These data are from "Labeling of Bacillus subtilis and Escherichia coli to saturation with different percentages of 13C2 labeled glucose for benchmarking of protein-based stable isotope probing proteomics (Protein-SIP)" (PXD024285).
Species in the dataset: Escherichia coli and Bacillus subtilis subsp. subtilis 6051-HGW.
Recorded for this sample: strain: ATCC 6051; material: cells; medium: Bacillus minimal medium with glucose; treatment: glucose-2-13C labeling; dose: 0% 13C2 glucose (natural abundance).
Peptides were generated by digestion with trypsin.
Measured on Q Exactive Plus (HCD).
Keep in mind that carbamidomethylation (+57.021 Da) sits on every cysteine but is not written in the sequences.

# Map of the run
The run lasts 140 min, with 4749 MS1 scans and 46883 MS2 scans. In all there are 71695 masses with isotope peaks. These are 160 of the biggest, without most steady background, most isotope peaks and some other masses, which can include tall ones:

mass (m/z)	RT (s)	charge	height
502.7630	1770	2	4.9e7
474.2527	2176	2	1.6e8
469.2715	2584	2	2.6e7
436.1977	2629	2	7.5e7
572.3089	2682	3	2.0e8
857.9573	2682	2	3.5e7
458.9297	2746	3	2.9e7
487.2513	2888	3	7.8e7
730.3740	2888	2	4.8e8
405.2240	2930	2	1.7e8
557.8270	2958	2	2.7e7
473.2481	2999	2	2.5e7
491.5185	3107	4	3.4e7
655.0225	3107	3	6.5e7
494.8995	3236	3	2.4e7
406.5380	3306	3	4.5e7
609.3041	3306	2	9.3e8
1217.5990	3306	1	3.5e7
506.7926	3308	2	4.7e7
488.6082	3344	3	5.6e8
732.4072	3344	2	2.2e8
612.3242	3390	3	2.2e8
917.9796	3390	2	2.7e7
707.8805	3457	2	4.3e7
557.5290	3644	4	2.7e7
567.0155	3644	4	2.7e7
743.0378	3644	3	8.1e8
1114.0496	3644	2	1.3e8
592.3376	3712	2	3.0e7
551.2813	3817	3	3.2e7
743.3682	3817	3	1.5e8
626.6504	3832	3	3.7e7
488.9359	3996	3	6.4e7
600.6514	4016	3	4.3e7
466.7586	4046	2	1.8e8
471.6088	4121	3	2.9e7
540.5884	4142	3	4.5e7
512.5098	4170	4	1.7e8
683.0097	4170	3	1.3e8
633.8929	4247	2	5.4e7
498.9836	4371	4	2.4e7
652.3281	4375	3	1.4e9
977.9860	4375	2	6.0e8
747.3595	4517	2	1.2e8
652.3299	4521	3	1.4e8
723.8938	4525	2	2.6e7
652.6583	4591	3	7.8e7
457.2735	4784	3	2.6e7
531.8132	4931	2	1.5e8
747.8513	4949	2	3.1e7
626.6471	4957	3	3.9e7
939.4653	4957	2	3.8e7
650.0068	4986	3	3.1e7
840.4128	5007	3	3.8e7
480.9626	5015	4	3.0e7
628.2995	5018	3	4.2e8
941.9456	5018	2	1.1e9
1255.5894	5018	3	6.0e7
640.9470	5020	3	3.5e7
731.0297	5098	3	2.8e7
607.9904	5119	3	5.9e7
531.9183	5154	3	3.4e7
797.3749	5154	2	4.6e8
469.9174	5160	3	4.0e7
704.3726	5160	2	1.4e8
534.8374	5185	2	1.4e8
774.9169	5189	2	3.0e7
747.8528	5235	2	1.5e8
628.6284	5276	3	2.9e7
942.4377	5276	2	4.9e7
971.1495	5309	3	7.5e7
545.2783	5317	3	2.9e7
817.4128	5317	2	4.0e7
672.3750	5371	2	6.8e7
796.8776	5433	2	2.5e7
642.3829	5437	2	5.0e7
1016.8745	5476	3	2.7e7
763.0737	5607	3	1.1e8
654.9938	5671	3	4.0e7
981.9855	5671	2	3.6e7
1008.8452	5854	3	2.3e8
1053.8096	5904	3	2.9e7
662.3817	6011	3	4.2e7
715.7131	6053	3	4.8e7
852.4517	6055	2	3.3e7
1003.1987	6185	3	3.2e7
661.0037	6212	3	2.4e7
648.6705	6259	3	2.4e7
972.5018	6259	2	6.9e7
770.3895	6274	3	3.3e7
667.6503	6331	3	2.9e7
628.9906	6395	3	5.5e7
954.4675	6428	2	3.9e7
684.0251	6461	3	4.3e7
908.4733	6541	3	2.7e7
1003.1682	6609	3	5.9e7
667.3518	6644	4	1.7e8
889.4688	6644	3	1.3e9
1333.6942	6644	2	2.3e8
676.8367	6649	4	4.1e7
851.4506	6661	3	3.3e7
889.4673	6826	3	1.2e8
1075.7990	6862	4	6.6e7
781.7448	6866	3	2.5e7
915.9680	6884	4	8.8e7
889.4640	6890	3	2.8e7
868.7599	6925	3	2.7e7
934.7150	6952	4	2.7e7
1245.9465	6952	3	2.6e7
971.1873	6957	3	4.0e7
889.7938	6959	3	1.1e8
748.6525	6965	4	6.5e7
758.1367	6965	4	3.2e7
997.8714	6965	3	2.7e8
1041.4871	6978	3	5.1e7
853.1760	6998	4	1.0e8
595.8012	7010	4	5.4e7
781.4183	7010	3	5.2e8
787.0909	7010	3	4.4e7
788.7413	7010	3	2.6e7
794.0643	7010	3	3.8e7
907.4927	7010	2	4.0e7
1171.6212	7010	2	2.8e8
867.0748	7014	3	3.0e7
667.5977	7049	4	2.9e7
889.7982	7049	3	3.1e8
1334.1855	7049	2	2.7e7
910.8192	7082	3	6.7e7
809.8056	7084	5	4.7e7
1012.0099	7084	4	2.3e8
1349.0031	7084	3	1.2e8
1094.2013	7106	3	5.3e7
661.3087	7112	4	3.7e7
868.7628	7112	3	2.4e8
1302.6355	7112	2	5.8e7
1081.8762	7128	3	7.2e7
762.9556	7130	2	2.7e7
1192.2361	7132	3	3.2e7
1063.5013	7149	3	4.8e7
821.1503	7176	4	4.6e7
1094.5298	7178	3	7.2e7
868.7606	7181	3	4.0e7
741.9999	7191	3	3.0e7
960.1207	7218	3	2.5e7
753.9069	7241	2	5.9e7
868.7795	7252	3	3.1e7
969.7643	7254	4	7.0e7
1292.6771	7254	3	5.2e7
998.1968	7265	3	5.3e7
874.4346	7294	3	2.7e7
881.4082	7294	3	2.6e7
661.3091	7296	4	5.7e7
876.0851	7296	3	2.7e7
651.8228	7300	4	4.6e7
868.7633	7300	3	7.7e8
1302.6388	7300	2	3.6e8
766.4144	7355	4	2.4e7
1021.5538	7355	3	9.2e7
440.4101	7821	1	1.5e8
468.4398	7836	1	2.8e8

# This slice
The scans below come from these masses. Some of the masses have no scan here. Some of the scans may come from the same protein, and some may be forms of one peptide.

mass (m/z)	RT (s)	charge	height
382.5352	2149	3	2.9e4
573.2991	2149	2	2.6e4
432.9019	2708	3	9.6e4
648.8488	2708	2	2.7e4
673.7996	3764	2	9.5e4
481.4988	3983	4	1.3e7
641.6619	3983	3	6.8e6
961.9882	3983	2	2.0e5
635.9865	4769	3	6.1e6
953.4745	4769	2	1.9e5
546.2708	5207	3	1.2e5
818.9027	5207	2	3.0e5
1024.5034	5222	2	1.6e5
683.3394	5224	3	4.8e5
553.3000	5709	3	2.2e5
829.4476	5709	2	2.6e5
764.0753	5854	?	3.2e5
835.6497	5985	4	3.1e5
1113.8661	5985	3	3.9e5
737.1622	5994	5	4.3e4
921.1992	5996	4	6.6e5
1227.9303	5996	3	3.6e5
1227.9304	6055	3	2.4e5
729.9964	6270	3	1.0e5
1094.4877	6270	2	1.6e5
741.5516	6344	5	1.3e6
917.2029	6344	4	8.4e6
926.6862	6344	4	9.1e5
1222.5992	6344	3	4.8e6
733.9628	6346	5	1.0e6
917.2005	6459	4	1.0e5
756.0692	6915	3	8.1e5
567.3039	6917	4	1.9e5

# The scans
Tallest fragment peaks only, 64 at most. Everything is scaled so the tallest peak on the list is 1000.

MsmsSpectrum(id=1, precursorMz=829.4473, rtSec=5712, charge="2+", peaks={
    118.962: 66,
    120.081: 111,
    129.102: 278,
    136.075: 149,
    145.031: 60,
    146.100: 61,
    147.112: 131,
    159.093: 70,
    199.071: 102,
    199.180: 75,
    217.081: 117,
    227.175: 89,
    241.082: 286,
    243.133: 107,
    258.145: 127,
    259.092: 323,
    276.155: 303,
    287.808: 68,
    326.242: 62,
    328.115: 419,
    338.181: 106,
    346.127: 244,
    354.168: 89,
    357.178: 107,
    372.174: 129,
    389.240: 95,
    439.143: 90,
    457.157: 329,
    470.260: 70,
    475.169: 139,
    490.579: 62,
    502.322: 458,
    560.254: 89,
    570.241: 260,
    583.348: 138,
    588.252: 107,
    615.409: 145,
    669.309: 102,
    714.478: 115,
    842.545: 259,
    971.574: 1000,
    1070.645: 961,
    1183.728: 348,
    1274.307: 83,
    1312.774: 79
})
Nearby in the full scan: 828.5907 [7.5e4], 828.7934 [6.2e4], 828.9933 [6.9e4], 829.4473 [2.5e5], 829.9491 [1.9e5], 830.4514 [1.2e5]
Candidate peptides:
#1 ESEELVEQVILIEK [near certain]
Protein: Septation ring formation regulator EzrA (ezrA, O34894)
Fragment ions:
129.10: y1-H2O
147.11: y1
199.07: b2-H2O
199.18: int. IL-CO
217.08: b2
227.18: int. IL
241.08: int. EE-H2O
243.13: int. EL
258.15: y2-H2O
259.09: int. EE
276.16: y2
326.24: int. VIL
328.12: b3-H2O
346.13: b3
354.17: int. EEL-H2O
357.18: int. VEQ
372.17: int. EEL
389.24: y3
457.16: b4-H2O
470.26: int. LVEQ
475.17: b4
502.32: y4
560.25: a5
570.24: b5-H2O
588.25: b5
615.41: y5
669.31: b6-H2O
714.48: y6
842.55: y7
971.57: y8
1070.65: y9
1183.73: y10
1312.77: y11

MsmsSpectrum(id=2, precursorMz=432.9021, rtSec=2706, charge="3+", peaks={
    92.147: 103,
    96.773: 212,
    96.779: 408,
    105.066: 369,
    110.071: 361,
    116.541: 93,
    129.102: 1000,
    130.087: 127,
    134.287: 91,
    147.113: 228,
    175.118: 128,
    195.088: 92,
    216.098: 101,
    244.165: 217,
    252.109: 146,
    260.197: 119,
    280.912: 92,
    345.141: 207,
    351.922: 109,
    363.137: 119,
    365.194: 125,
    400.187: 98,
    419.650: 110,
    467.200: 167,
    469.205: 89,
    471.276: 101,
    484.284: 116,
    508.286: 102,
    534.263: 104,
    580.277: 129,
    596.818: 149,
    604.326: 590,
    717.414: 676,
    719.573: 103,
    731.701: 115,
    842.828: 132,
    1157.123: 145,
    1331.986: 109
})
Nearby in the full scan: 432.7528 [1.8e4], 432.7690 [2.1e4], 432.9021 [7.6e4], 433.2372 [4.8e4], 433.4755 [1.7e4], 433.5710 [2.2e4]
Candidate peptides:
#1 SQNHILSEQLK [near certain]
Protein: Septation ring formation regulator EzrA (ezrA, O34894)
Fragment ions:
110.07: imm. H
129.10: y1-H2O
130.09: y1-NH3
147.11: y1
216.10: b2
260.20: y2
345.14: int. SEQ
365.19: int. NHI
467.20: b4
484.28: y8²⁺
580.28: b5
596.82: y10-NH3²⁺
604.33: y5
717.41: y6

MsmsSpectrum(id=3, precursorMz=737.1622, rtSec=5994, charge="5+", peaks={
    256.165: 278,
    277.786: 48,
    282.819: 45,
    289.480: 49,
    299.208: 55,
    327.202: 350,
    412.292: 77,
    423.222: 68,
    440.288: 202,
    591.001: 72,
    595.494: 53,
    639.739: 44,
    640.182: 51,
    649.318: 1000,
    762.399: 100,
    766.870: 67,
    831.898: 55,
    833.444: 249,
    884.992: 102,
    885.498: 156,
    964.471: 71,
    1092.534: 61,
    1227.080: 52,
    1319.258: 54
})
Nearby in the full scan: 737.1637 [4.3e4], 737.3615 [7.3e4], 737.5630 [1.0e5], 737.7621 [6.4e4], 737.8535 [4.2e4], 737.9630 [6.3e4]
Candidate peptides:
#1 AALAIGADGVM[+15.9949]AEVHPDPSVALSDSAQQMAIPEFEK [very likely]
Protein: Protein AroA(G) (aroA, P39912)
Fragment ions:
256.17: b3
299.21: a4
327.20: b4
412.29: a5
423.22: y3
440.29: b5
649.32: y5
762.40: y6
833.44: y7
964.47: y8
1092.53: y9

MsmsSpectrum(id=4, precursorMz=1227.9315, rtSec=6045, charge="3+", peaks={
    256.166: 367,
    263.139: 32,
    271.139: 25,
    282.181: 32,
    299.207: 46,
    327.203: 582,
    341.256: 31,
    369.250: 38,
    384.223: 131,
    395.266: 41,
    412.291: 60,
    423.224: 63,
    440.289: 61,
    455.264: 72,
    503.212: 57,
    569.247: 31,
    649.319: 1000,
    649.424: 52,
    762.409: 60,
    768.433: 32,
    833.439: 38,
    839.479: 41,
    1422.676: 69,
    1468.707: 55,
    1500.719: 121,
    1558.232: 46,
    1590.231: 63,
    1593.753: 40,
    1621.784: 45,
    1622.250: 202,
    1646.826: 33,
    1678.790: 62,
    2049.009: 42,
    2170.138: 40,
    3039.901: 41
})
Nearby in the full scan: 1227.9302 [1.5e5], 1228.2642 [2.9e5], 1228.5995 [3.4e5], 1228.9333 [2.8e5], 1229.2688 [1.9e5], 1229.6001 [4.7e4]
Candidate peptides:
#1 AALAIGADGVM[+15.9949]AEVHPDPSVALSDSAQQMAIPEFEK [long shot]
#2 AALAIGADGVMAEVHPDPSVALSDSAQQM[+15.9949]AIPEFEK [long shot]
The doubt is over which residue is modified.
Protein: Protein AroA(G) (aroA, P39912), if the peptide is right
Fragment ions for the first candidate:
256.17: b3
282.18: int. AIP
299.21: a4
327.20: b4
369.25: int. ALAI
412.29: a5
423.22: y3
440.29: b5
503.21: int. PEFE
649.32: y5
762.41: y6
833.44: y7

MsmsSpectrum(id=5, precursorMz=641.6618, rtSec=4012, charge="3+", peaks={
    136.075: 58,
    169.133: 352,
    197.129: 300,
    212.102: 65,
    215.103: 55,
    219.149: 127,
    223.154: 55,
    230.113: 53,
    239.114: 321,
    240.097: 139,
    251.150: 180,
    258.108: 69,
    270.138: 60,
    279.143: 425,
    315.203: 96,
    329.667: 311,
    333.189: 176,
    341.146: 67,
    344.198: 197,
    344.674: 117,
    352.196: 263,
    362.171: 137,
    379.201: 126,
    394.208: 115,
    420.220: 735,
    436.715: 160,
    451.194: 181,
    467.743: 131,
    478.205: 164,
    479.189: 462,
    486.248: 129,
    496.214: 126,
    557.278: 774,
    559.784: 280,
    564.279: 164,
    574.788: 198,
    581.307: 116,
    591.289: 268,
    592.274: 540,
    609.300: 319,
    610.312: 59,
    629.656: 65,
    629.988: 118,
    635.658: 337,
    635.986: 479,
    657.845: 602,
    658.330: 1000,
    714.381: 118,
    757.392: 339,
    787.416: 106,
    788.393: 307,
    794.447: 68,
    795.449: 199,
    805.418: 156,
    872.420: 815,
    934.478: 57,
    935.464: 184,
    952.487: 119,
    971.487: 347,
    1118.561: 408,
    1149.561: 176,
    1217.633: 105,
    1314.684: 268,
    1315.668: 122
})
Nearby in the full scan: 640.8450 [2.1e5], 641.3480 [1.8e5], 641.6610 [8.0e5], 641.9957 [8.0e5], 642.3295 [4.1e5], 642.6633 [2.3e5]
Candidate peptides:
#1 QETHLPVFVDVTHSTGR [near certain]
Protein: Protein AroA(G) (aroA, P39912)
Fragment ions:
169.13: int. PV-CO
197.13: int. PV
215.10: int. VD
223.15: int. HL-CO
230.11: a2
239.11: int. TH
240.10: b2-H2O
251.15: int. HL
258.11: b2
270.14: y5-H2O²⁺
279.14: y5²⁺
329.67: y6²⁺
333.19: y3
341.15: b3-H2O
344.20: int. PVF
344.67: b6-H2O²⁺
352.20: int. THL
362.17: int. FVD
379.20: y7²⁺
394.21: b7-H2O²⁺
420.22: y4
436.72: y8²⁺
467.74: b8-H2O²⁺
478.21: b4-H2O
479.19: b4-NH3
486.25: y9²⁺
496.21: b4
557.28: y5
559.78: y10²⁺
574.79: b10-H2O²⁺
581.31: a5
591.29: b5-H2O
592.27: b5-NH3
609.30: b5
635.66: precursor-H2O³⁺
635.99: precursor-NH3³⁺
657.85: y12²⁺
658.33: y6
714.38: y13²⁺
757.39: y7
787.42: b7-H2O
788.39: b7-NH3
805.42: b7
872.42: y8
934.48: b8-H2O
935.46: b8-NH3
952.49: b8
971.49: y9
1118.56: y10
1149.56: b10-NH3
1217.63: y11
1314.68: y12

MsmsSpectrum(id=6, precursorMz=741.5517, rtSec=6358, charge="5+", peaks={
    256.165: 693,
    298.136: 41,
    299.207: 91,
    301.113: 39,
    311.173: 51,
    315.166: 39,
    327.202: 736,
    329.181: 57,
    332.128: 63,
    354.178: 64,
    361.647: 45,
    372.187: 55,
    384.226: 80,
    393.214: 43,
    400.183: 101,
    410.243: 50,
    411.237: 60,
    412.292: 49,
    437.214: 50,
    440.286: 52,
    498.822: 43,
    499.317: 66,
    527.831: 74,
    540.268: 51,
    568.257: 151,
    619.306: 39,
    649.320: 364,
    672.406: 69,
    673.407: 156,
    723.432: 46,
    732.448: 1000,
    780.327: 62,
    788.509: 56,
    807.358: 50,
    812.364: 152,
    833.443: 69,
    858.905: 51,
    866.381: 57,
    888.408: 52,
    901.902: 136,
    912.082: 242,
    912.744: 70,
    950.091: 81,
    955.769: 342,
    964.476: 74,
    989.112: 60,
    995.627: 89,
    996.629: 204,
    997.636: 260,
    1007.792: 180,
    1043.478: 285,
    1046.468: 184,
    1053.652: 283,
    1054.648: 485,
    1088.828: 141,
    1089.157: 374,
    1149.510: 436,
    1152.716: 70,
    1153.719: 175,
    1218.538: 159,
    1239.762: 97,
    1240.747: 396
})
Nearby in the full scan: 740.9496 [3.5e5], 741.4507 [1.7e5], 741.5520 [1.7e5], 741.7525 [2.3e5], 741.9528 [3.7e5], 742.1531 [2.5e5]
Candidate peptides:
#1 AALAIGADGVMAEVHPDPSVALSDSAQQMAIPEFEK and a calcium ion in place of two protons (+37.947 Da), position not fixed by the fragments [toss-up]
Protein: Protein AroA(G) (aroA, P39912), if the peptide is right
Fragment ions:
256.17: b3
299.21: a4
301.11: int. GADG
327.20: b4
332.13: int. MAE
412.29: a5
437.21: int. AEVH
440.29: b5
649.32: y5
812.36: y22³⁺
833.44: y7
866.38: y15²⁺
888.41: y24³⁺
901.90: y16²⁺
912.08: y25³⁺
955.77: y26³⁺
964.48: y8
1007.79: y28³⁺
1043.48: y19²⁺
1088.83: y31³⁺
1089.16: y31³⁺ 13C
1149.51: y21²⁺

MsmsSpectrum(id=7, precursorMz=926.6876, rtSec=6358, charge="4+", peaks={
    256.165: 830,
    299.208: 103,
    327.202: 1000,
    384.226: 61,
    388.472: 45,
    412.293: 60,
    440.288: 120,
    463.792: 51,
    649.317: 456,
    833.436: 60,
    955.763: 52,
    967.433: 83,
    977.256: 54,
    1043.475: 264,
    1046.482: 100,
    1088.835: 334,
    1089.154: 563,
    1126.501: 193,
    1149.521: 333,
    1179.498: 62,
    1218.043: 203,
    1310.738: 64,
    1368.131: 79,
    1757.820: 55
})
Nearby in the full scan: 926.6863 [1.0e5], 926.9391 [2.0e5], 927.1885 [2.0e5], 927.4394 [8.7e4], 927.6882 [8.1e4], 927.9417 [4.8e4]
Candidate peptides:
#1 AALAIGADGVMAEVHPDPSVALSDSAQQMAIPEFEK with a calcium ion in place of two protons (+37.947 Da) (unlocalised) [toss-up]
Protein: Protein AroA(G) (aroA, P39912), if the peptide is right
Fragment ions:
256.17: b3
299.21: a4
327.20: b4
412.29: a5
440.29: b5
649.32: y5
833.44: y7
955.76: y26³⁺
1043.48: y19²⁺
1088.84: y31³⁺
1126.50: y32³⁺
1149.52: y21²⁺
1218.04: y22²⁺

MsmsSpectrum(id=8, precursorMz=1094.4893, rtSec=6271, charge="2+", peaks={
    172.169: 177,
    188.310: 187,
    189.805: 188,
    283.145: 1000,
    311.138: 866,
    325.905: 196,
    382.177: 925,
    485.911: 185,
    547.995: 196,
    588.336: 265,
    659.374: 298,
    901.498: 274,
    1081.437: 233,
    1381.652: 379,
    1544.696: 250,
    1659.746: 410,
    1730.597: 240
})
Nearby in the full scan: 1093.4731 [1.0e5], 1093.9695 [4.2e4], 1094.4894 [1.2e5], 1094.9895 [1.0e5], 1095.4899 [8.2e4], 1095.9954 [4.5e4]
Candidate peptides:
#1 FYAFDYDDSYEIAAAAVEK [very likely]
Protein: Septation ring formation regulator EzrA (ezrA, O34894)
Fragment ions:
283.15: a2
311.14: b2
382.18: b3
588.34: y6
659.37: y7
901.50: y9
1381.65: y13
1544.70: y14
1659.75: y15

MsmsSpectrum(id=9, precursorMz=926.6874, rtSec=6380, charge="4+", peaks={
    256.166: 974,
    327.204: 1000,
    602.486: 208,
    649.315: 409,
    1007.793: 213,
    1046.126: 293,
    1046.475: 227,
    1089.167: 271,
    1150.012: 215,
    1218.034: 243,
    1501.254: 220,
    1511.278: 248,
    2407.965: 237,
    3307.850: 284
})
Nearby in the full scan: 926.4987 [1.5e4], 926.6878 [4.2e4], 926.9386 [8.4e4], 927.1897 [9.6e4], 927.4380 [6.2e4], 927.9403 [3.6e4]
Candidate peptides:
#1 AALAIGADGVMAEVHPDPSVALSDSAQQMAIPEFEK + a calcium ion in place of two protons (+37.947 Da) (site open) [toss-up]
Protein: Protein AroA(G) (aroA, P39912), if the peptide is right
Fragment ions:
256.17: b3
327.20: b4
649.32: y5
1007.79: y28³⁺
1046.13: y29³⁺
1218.03: y22²⁺

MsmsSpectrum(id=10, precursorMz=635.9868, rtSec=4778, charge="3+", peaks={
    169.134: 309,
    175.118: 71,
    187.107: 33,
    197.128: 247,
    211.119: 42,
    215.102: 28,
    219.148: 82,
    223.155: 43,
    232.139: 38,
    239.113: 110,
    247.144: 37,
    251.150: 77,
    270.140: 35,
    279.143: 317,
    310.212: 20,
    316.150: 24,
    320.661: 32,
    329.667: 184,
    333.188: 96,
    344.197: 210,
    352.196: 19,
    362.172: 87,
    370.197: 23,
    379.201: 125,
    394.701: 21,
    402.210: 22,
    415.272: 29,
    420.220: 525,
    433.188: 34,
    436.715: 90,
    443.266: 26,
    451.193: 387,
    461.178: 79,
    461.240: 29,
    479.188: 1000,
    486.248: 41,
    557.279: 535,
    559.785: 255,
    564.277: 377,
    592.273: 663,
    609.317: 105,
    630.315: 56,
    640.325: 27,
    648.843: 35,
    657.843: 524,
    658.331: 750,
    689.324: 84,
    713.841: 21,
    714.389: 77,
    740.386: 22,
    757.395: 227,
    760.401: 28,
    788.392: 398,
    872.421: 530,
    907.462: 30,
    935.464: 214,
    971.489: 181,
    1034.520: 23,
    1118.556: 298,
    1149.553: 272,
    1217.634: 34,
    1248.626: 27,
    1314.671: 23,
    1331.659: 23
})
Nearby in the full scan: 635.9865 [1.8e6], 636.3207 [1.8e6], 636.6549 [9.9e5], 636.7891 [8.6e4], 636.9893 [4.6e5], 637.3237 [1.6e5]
Compared with scan 5, the neutral mass is about 17.02 Da lighter. Shared peaks include scan 5's y9, y9²⁺, y10, y10²⁺, y11, y12, y12²⁺ and y13²⁺. Shifted by that mass: that scan's b4 to 479.19, b5 to 592.27, b7 to 788.39, b8 to 935.46.
Candidate peptides:
#1 [-17.0265]-QETHLPVFVDVTHSTGR [near certain]
Protein: Protein AroA(G) (aroA, P39912)
Fragment ions:
169.13: int. PV-CO
175.12: y1
187.11: int. VD-CO
197.13: int. PV
211.12: int. TH-CO
215.10: int. VD
219.15: int. VF-CO
223.16: int. HL-CO
232.14: y2
239.11: int. TH
247.14: int. VF
251.15: int. HL
270.14: y5-H2O²⁺
279.14: y5²⁺
310.21: int. LPV
316.15: int. DVT
320.66: y6-H2O²⁺
329.67: y6²⁺
333.19: y3
344.20: int. PVF
352.20: int. THL
362.17: int. FVD
370.20: y7-H2O²⁺
379.20: y7²⁺
394.70: b7²⁺
402.21: y4-H2O
420.22: y4
436.72: y8²⁺
443.27: int. PVFV
451.19: a4
461.18: b4-H2O
461.24: int. VFVD
479.19: b4
486.25: y9²⁺
557.28: y5
559.79: y10²⁺
564.28: a5
592.27: b5
609.32: y11²⁺
630.32: precursor-NH3³⁺
648.84: y12-H2O²⁺
657.84: y12²⁺
658.33: y6
689.32: b6
714.39: y13²⁺
757.40: y7
760.40: a7
788.39: b7
872.42: y8
907.46: a8
935.46: b8
971.49: y9
1034.52: b9
1118.56: y10
1149.55: b10
1217.63: y11
1248.63: b11
1314.67: y12
1331.66: b12-H2O

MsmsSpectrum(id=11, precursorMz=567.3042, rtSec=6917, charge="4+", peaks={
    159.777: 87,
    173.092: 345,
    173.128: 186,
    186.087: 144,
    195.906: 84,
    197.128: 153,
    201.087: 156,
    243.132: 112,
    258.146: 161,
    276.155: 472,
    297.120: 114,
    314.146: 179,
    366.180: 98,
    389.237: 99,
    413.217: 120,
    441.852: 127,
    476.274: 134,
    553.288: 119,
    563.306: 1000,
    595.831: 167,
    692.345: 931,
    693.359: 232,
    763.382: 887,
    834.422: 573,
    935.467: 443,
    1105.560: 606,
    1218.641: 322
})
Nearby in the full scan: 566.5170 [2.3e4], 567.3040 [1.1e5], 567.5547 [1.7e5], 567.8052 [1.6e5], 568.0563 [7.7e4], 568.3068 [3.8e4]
Candidate peptides:
#1 ANQVLVHIDDLLTAAESSIEK [near certain]
Protein: Septation ring formation regulator EzrA (ezrA, O34894)
Fragment ions:
173.09: int. TA
186.09: b2
201.09: int. AE
243.13: int. IE
258.15: y2-H2O
276.16: y2
297.12: b3-NH3
314.15: b3
366.18: int. HID
389.24: y3
413.22: b4
476.27: y4
553.29: b10²⁺
563.31: y5
692.35: y6
763.38: y7
834.42: y8
935.47: y9
1105.56: b10
1218.64: b11

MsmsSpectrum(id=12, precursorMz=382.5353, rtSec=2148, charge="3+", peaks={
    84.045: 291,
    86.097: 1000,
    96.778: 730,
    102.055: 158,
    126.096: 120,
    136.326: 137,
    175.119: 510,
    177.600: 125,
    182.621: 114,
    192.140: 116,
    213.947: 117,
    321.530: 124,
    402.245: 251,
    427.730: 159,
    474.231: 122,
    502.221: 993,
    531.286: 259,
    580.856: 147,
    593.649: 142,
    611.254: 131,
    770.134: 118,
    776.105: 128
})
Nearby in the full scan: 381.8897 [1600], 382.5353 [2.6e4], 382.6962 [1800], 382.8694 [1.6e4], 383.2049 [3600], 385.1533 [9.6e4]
Candidate peptides:
#1 SREEIEQVR [near certain]
Protein: Septation ring formation regulator EzrA (ezrA, O34894)
Fragment ions:
84.05: imm. E-H2O
86.10: imm. L/I
102.06: imm. E
175.12: y1
402.25: y3
474.23: a4
502.22: b4
531.29: y4

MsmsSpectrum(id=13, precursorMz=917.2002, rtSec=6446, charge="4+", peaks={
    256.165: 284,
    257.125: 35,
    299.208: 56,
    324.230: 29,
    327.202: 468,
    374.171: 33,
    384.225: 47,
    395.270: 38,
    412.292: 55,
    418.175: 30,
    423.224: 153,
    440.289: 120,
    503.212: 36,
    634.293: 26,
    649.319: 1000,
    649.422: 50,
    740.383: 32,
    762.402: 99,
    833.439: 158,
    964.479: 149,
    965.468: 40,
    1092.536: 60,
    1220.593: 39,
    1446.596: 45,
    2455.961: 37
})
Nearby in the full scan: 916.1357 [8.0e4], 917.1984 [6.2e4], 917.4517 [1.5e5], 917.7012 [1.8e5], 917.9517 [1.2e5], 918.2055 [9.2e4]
Relative to scan 3, the neutral mass is about 16.00 Da lighter. The peaks in common include that scan's b4, b5, y3, y5, y6, y7, y8 and y9.
Candidate peptides:
#1 AALAIGADGVMAEVHPDPSVALSDSAQQMAIPEFEK [very likely]
Protein: Protein AroA(G) (aroA, P39912)
Fragment ions:
256.17: b3
257.13: int. QQ
299.21: a4
327.20: b4
374.17: int. PEF
412.29: a5
423.22: y3
440.29: b5
503.21: int. PEFE
649.32: y5
762.40: y6
833.44: y7
964.48: y8
1092.54: y9
1220.59: y10

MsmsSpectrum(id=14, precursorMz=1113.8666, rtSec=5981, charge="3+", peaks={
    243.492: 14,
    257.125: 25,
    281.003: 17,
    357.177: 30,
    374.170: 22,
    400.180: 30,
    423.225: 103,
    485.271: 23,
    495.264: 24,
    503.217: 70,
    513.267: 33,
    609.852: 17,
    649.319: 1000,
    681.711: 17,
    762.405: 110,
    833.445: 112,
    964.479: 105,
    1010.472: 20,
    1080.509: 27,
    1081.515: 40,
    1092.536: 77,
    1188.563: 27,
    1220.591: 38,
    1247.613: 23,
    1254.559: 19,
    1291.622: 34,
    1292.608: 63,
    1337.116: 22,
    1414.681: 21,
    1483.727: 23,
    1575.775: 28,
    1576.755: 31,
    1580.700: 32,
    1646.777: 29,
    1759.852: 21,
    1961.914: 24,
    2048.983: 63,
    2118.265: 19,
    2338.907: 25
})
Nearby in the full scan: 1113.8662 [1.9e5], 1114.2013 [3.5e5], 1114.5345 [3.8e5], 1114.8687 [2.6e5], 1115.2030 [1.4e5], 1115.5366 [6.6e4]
Against scan 13, this peptide measures about 326.19 Da lighter. The peaks in common include scan 13's y3, y5, y6, y7, y8, y9 and y10.
Candidate peptides:
#1 IGADGVMAEVHPDPSVALSDSAQQMAIPEFEK [near certain]
Protein: Protein AroA(G) (aroA, P39912)
Fragment ions:
257.13: int. QQ
357.18: b4
374.17: int. PEF
423.23: y3
485.27: a6
495.26: b6-H2O
513.27: b6
649.32: y5
762.41: y6
833.45: y7
964.48: y8
1080.51: b11
1092.54: y9
1188.56: b24²⁺
1220.59: y10
1291.62: y11
1292.61: b13
1337.12: b27-H2O²⁺
1483.73: y28-NH3²⁺
1575.78: b16
1576.76: y30-NH3²⁺
1580.70: y14
1646.78: b17
1759.85: b18
1961.91: b20
2048.98: b21

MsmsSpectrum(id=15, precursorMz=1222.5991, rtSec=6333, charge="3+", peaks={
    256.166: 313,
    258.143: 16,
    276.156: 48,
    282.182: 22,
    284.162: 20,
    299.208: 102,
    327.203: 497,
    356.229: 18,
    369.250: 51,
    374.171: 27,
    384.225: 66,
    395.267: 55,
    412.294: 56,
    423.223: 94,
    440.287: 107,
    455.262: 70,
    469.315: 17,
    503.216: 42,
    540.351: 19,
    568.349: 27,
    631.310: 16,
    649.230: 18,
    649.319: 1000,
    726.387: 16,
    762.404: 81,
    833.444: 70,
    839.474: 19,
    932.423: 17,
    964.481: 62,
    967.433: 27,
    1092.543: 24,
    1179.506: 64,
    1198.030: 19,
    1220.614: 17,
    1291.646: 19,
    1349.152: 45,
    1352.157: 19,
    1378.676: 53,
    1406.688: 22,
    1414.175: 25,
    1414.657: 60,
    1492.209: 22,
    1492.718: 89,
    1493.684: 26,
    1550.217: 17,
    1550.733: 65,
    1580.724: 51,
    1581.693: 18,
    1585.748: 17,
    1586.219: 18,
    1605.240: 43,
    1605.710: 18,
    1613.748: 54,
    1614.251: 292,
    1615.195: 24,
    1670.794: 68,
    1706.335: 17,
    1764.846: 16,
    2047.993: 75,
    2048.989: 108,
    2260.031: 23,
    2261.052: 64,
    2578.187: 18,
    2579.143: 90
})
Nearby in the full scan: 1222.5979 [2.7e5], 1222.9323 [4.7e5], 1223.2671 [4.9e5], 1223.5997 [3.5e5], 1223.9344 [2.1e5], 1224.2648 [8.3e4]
The same neutral mass as scan 13, in a different charge state, but 2 min earlier. The peaks in common include that scan's b5, y3, y5, y6, y7, y8, y9 and y10.
Candidate peptides:
#1 AALAIGADGVMAEVHPDPSVALSDSAQQMAIPEFEK [near certain]
Protein: Protein AroA(G) (aroA, P39912)
Fragment ions:
256.17: b3
258.14: y2-H2O
276.16: y2
282.18: int. AIP
284.16: int. PSV
299.21: a4
327.20: b4
369.25: int. ALAI
374.17: int. PEF
412.29: a5
423.22: y3
440.29: b5
503.22: int. PEFE
540.35: a7
568.35: b7
631.31: y5-H2O
649.32: y5
762.40: y6
833.44: y7
839.47: b10
964.48: y8
1092.54: y9
1220.61: y10
1291.65: y11
1378.68: y12
1406.69: b15
1414.18: y26²⁺
1492.21: y28²⁺
1493.68: y13
1580.72: y14
1605.24: y31-NH3²⁺
1613.75: y31²⁺
1764.85: y16
2047.99: y19
2048.99: y19 13C

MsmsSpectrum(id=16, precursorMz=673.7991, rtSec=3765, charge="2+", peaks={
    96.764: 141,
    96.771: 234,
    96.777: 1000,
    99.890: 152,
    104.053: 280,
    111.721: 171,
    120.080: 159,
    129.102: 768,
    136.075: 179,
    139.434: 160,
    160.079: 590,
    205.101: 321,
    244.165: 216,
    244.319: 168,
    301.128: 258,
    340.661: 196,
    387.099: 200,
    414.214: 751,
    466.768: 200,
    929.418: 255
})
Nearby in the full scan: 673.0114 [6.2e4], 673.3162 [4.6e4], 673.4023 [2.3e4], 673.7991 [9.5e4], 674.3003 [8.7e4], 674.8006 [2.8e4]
Candidate peptides:
#1 MTGQTEEFFEK [toss-up]
Protein: Septation ring formation regulator EzrA (ezrA, O34894), if the peptide is right
Fragment ions:
104.05: imm. M
120.08: imm. F
129.10: y1-H2O
205.10: a2
929.42: y7

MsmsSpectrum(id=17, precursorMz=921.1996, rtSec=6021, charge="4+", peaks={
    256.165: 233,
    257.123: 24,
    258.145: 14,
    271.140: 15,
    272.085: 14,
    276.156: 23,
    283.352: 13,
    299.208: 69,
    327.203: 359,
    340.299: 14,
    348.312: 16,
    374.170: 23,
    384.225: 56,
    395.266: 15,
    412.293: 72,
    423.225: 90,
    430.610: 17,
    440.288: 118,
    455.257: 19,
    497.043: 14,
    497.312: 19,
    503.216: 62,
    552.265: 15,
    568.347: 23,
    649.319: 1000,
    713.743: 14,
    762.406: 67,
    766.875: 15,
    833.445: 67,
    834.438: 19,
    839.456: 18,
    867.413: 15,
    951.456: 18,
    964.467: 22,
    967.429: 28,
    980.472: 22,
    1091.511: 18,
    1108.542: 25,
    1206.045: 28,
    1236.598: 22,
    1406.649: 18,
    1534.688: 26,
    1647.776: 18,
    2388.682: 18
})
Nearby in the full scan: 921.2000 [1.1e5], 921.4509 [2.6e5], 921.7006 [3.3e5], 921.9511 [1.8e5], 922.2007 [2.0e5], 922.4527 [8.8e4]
The same neutral mass as scan 3, in a different charge state and at about the same time. A modification may sit on another residue here, which would move the fragments between the two sites. Shared peaks include that scan's b3, b4, b5, y3, y5, y6 and y7.
Candidate peptides:
#1 AALAIGADGVMAEVHPDPSVALSDSAQQM[+15.9949]AIPEFEK [very likely]
Protein: Protein AroA(G) (aroA, P39912)
Fragment ions:
256.17: b3
257.12: int. QQ
258.15: y2-H2O
276.16: y2
299.21: a4
327.20: b4
374.17: int. PEF
412.29: a5
423.23: y3
440.29: b5
497.31: b6
503.22: int. PEFE
552.27: y4
568.35: b7
649.32: y5
762.41: y6
833.45: y7
839.46: b10
980.47: y8
1091.51: y9-NH3
1108.54: y9
1236.60: y10

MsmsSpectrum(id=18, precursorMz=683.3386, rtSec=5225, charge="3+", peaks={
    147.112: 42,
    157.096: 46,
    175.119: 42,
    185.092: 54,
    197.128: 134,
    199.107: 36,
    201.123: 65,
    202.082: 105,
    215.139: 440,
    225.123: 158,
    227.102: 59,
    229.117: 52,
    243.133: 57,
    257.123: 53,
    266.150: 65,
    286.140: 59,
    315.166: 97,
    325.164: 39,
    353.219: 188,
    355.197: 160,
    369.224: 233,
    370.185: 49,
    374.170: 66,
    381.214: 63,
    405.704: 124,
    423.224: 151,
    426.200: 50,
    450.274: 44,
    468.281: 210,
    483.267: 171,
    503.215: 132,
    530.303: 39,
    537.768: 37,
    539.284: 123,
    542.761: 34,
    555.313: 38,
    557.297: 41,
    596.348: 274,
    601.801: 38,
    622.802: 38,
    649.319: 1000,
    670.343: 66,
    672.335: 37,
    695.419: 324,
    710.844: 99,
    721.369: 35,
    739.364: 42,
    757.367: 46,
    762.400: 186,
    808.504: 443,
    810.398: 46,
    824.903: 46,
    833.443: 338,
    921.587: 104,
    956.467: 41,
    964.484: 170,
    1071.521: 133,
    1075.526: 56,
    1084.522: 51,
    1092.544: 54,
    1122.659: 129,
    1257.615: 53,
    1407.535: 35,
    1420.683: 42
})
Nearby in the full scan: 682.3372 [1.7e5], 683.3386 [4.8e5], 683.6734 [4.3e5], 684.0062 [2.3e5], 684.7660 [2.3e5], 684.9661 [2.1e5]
Compared with scan 14, this peptide measures about 1291.58 Da lighter. The peaks in common include scan 14's y3, y5, y6, y7, y8 and y9. Shifted by that mass: scan 14's b17 to 355.20 (b4 here), b20 to 670.34 (b7 here).
Candidate peptides:
#1 PSVALSDSAQQMAIPEFEK [near certain]
Protein: Protein AroA(G) (aroA, P39912)
Fragment ions:
147.11: y1
157.10: a2
185.09: b2
199.11: int. PE-CO
201.12: int. LS
227.10: int. PE
257.12: int. QQ
266.15: b3-H2O
325.16: y5²⁺
355.20: b4
374.17: int. PEF
423.22: y3
450.27: b5-H2O
468.28: b5
503.22: int. PEFE
537.77: y9-H2O²⁺
555.31: b6
601.80: y10-H2O²⁺
649.32: y5
670.34: b7
739.36: b8-H2O
757.37: b8
762.40: y6
810.40: b9-H2O
833.44: y7
956.47: b10
964.48: y8
1075.53: y9-NH3
1084.52: b11
1092.54: y9

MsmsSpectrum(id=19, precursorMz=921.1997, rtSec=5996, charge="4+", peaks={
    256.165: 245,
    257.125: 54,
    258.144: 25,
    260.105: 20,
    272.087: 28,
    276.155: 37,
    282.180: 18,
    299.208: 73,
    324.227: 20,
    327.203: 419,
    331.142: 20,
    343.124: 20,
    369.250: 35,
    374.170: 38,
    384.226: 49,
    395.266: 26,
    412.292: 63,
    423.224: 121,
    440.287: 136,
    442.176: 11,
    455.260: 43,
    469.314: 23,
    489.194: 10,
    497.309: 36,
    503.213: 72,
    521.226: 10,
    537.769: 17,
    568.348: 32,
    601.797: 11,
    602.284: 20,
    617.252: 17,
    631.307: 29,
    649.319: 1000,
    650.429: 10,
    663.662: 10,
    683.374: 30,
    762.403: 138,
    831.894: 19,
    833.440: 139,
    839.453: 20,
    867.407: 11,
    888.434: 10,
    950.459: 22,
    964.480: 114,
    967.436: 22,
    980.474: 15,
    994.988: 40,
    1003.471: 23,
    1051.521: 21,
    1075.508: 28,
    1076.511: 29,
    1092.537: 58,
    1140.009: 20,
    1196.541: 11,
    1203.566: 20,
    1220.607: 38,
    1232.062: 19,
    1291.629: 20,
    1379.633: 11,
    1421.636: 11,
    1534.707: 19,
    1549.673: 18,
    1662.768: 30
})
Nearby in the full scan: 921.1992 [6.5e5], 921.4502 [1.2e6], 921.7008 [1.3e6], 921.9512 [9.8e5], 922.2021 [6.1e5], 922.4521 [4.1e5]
Same precursor as scan 17 and at about the same time. A modification may sit on another residue here, which would move the fragments between the two sites. Shared peaks include scan 17's b6, b7, b10, y2, y3, y5, y6 and y7.
Candidate peptides:
#1 AALAIGADGVM[+15.9949]AEVHPDPSVALSDSAQQMAIPEFEK [near certain]
Protein: Protein AroA(G) (aroA, P39912)
Fragment ions:
256.17: b3
257.13: int. QQ
258.14: y2-H2O
260.11: int. QM
276.16: y2
282.18: int. AIP
299.21: a4
327.20: b4
331.14: int. QMA
369.25: int. ALAI
374.17: int. PEF
412.29: a5
423.22: y3
440.29: b5
469.31: a6
497.31: b6
503.21: int. PEFE
537.77: y9-H2O²⁺
568.35: b7
601.80: y10-H2O²⁺
602.28: y10-NH3²⁺
631.31: y5-H2O
649.32: y5
683.37: b8
762.40: y6
833.44: y7
839.45: b10
950.46: b20-H2O²⁺
964.48: y8
994.99: b21²⁺
1075.51: y9-NH3
1076.51: y9-NH3 13C
1092.54: y9
1203.57: y10-NH3
1220.61: y10
1291.63: y11

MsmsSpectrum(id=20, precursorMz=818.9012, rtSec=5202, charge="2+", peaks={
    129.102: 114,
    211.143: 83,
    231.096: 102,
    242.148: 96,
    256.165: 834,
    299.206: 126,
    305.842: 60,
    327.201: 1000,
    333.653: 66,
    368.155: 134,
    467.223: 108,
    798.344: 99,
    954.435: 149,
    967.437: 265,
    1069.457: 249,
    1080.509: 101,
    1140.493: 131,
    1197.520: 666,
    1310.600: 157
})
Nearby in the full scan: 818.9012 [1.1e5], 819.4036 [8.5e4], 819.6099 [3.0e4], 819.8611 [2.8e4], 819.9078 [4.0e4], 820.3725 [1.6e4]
Candidate peptides:
#1 AALAIGADGVMAEVHPD [near certain]
Protein: Protein AroA(G) (aroA, P39912)
Fragment ions:
231.10: y2
242.15: int. AIG
256.17: b3
299.21: a4
327.20: b4
368.16: y3
467.22: y4
798.34: y7
954.44: y9
1069.46: y10
1140.49: y11
1197.52: y12
1310.60: y13

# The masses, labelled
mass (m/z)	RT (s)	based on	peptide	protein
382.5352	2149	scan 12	SREEIEQVR	ezrA
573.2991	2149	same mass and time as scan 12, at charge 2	SREEIEQVR	ezrA
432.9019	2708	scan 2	SQNHILSEQLK	ezrA
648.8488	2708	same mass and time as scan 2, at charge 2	SQNHILSEQLK	ezrA
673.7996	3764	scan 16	MTGQTEEFFEK (uncertain)	ezrA, if the peptide is right
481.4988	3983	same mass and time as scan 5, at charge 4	QETHLPVFVDVTHSTGR	aroA
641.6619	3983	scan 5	QETHLPVFVDVTHSTGR	aroA
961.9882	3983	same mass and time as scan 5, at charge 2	QETHLPVFVDVTHSTGR	aroA
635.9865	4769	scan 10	[-17.0265]-QETHLPVFVDVTHSTGR	aroA
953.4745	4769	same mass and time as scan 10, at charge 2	[-17.0265]-QETHLPVFVDVTHSTGR	aroA
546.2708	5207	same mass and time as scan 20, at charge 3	AALAIGADGVMAEVHPD	aroA
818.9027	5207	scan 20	AALAIGADGVMAEVHPD	aroA
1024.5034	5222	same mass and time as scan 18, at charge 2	PSVALSDSAQQMAIPEFEK	aroA
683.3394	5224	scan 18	PSVALSDSAQQMAIPEFEK	aroA
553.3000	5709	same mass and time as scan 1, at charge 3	ESEELVEQVILIEK	ezrA
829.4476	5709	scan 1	ESEELVEQVILIEK	ezrA
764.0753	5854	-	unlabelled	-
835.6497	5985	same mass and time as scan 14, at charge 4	IGADGVMAEVHPDPSVALSDSAQQMAIPEFEK	aroA
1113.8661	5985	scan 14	IGADGVMAEVHPDPSVALSDSAQQMAIPEFEK	aroA
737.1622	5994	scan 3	AALAIGADGVM[+15.9949]AEVHPDPSVALSDSAQQMAIPEFEK	aroA
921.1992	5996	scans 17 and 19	AALAIGADGVM[+15.9949]AEVHPDPSVALSDSAQQMAIPEFEK	aroA
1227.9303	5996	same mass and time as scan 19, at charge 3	AALAIGADGVM[+15.9949]AEVHPDPSVALSDSAQQMAIPEFEK	aroA
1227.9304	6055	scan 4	AALAIGADGVM[+15.9949]AEVHPDPSVALSDSAQQMAIPEFEK (only a guess)	aroA, if the peptide is right
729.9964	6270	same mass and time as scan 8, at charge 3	FYAFDYDDSYEIAAAAVEK	ezrA
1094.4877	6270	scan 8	FYAFDYDDSYEIAAAAVEK	ezrA
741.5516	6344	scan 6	AALAIGADGVMAEVHPDPSVALSDSAQQMAIPEFEK, carrying a calcium ion in place of two protons (+37.947 Da) at an undetermined site (only a guess)	aroA, if the peptide is right
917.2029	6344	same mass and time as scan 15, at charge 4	AALAIGADGVMAEVHPDPSVALSDSAQQMAIPEFEK	aroA
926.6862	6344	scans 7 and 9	AALAIGADGVMAEVHPDPSVALSDSAQQMAIPEFEK plus a calcium ion in place of two protons (+37.947 Da), site not determined (only a guess)	aroA, if the peptide is right
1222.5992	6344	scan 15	AALAIGADGVMAEVHPDPSVALSDSAQQMAIPEFEK	aroA
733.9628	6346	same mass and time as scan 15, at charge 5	AALAIGADGVMAEVHPDPSVALSDSAQQMAIPEFEK	aroA
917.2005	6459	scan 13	AALAIGADGVMAEVHPDPSVALSDSAQQMAIPEFEK	aroA
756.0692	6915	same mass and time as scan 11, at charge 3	ANQVLVHIDDLLTAAESSIEK	ezrA
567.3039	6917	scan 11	ANQVLVHIDDLLTAAESSIEK	ezrA

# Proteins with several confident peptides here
- Scans 1, 2, 8, 11 and 12: 5 peptides of Septation ring formation regulator EzrA (ezrA, O34894). These scans cover residues 101-121, 136-144, 490-503, 513-523 and 529-547 of its 562 residues. Scan 16 may belong here too.
- Scans 3, 5, 10, 13, 14, 15, 17, 18, 19 and 20: 5 peptides of Protein AroA(G) (aroA, P39912). These scans cover residues 284-300 and 310-345 of its 358 residues. Scans 4, 6, 7 and 9 may belong here too.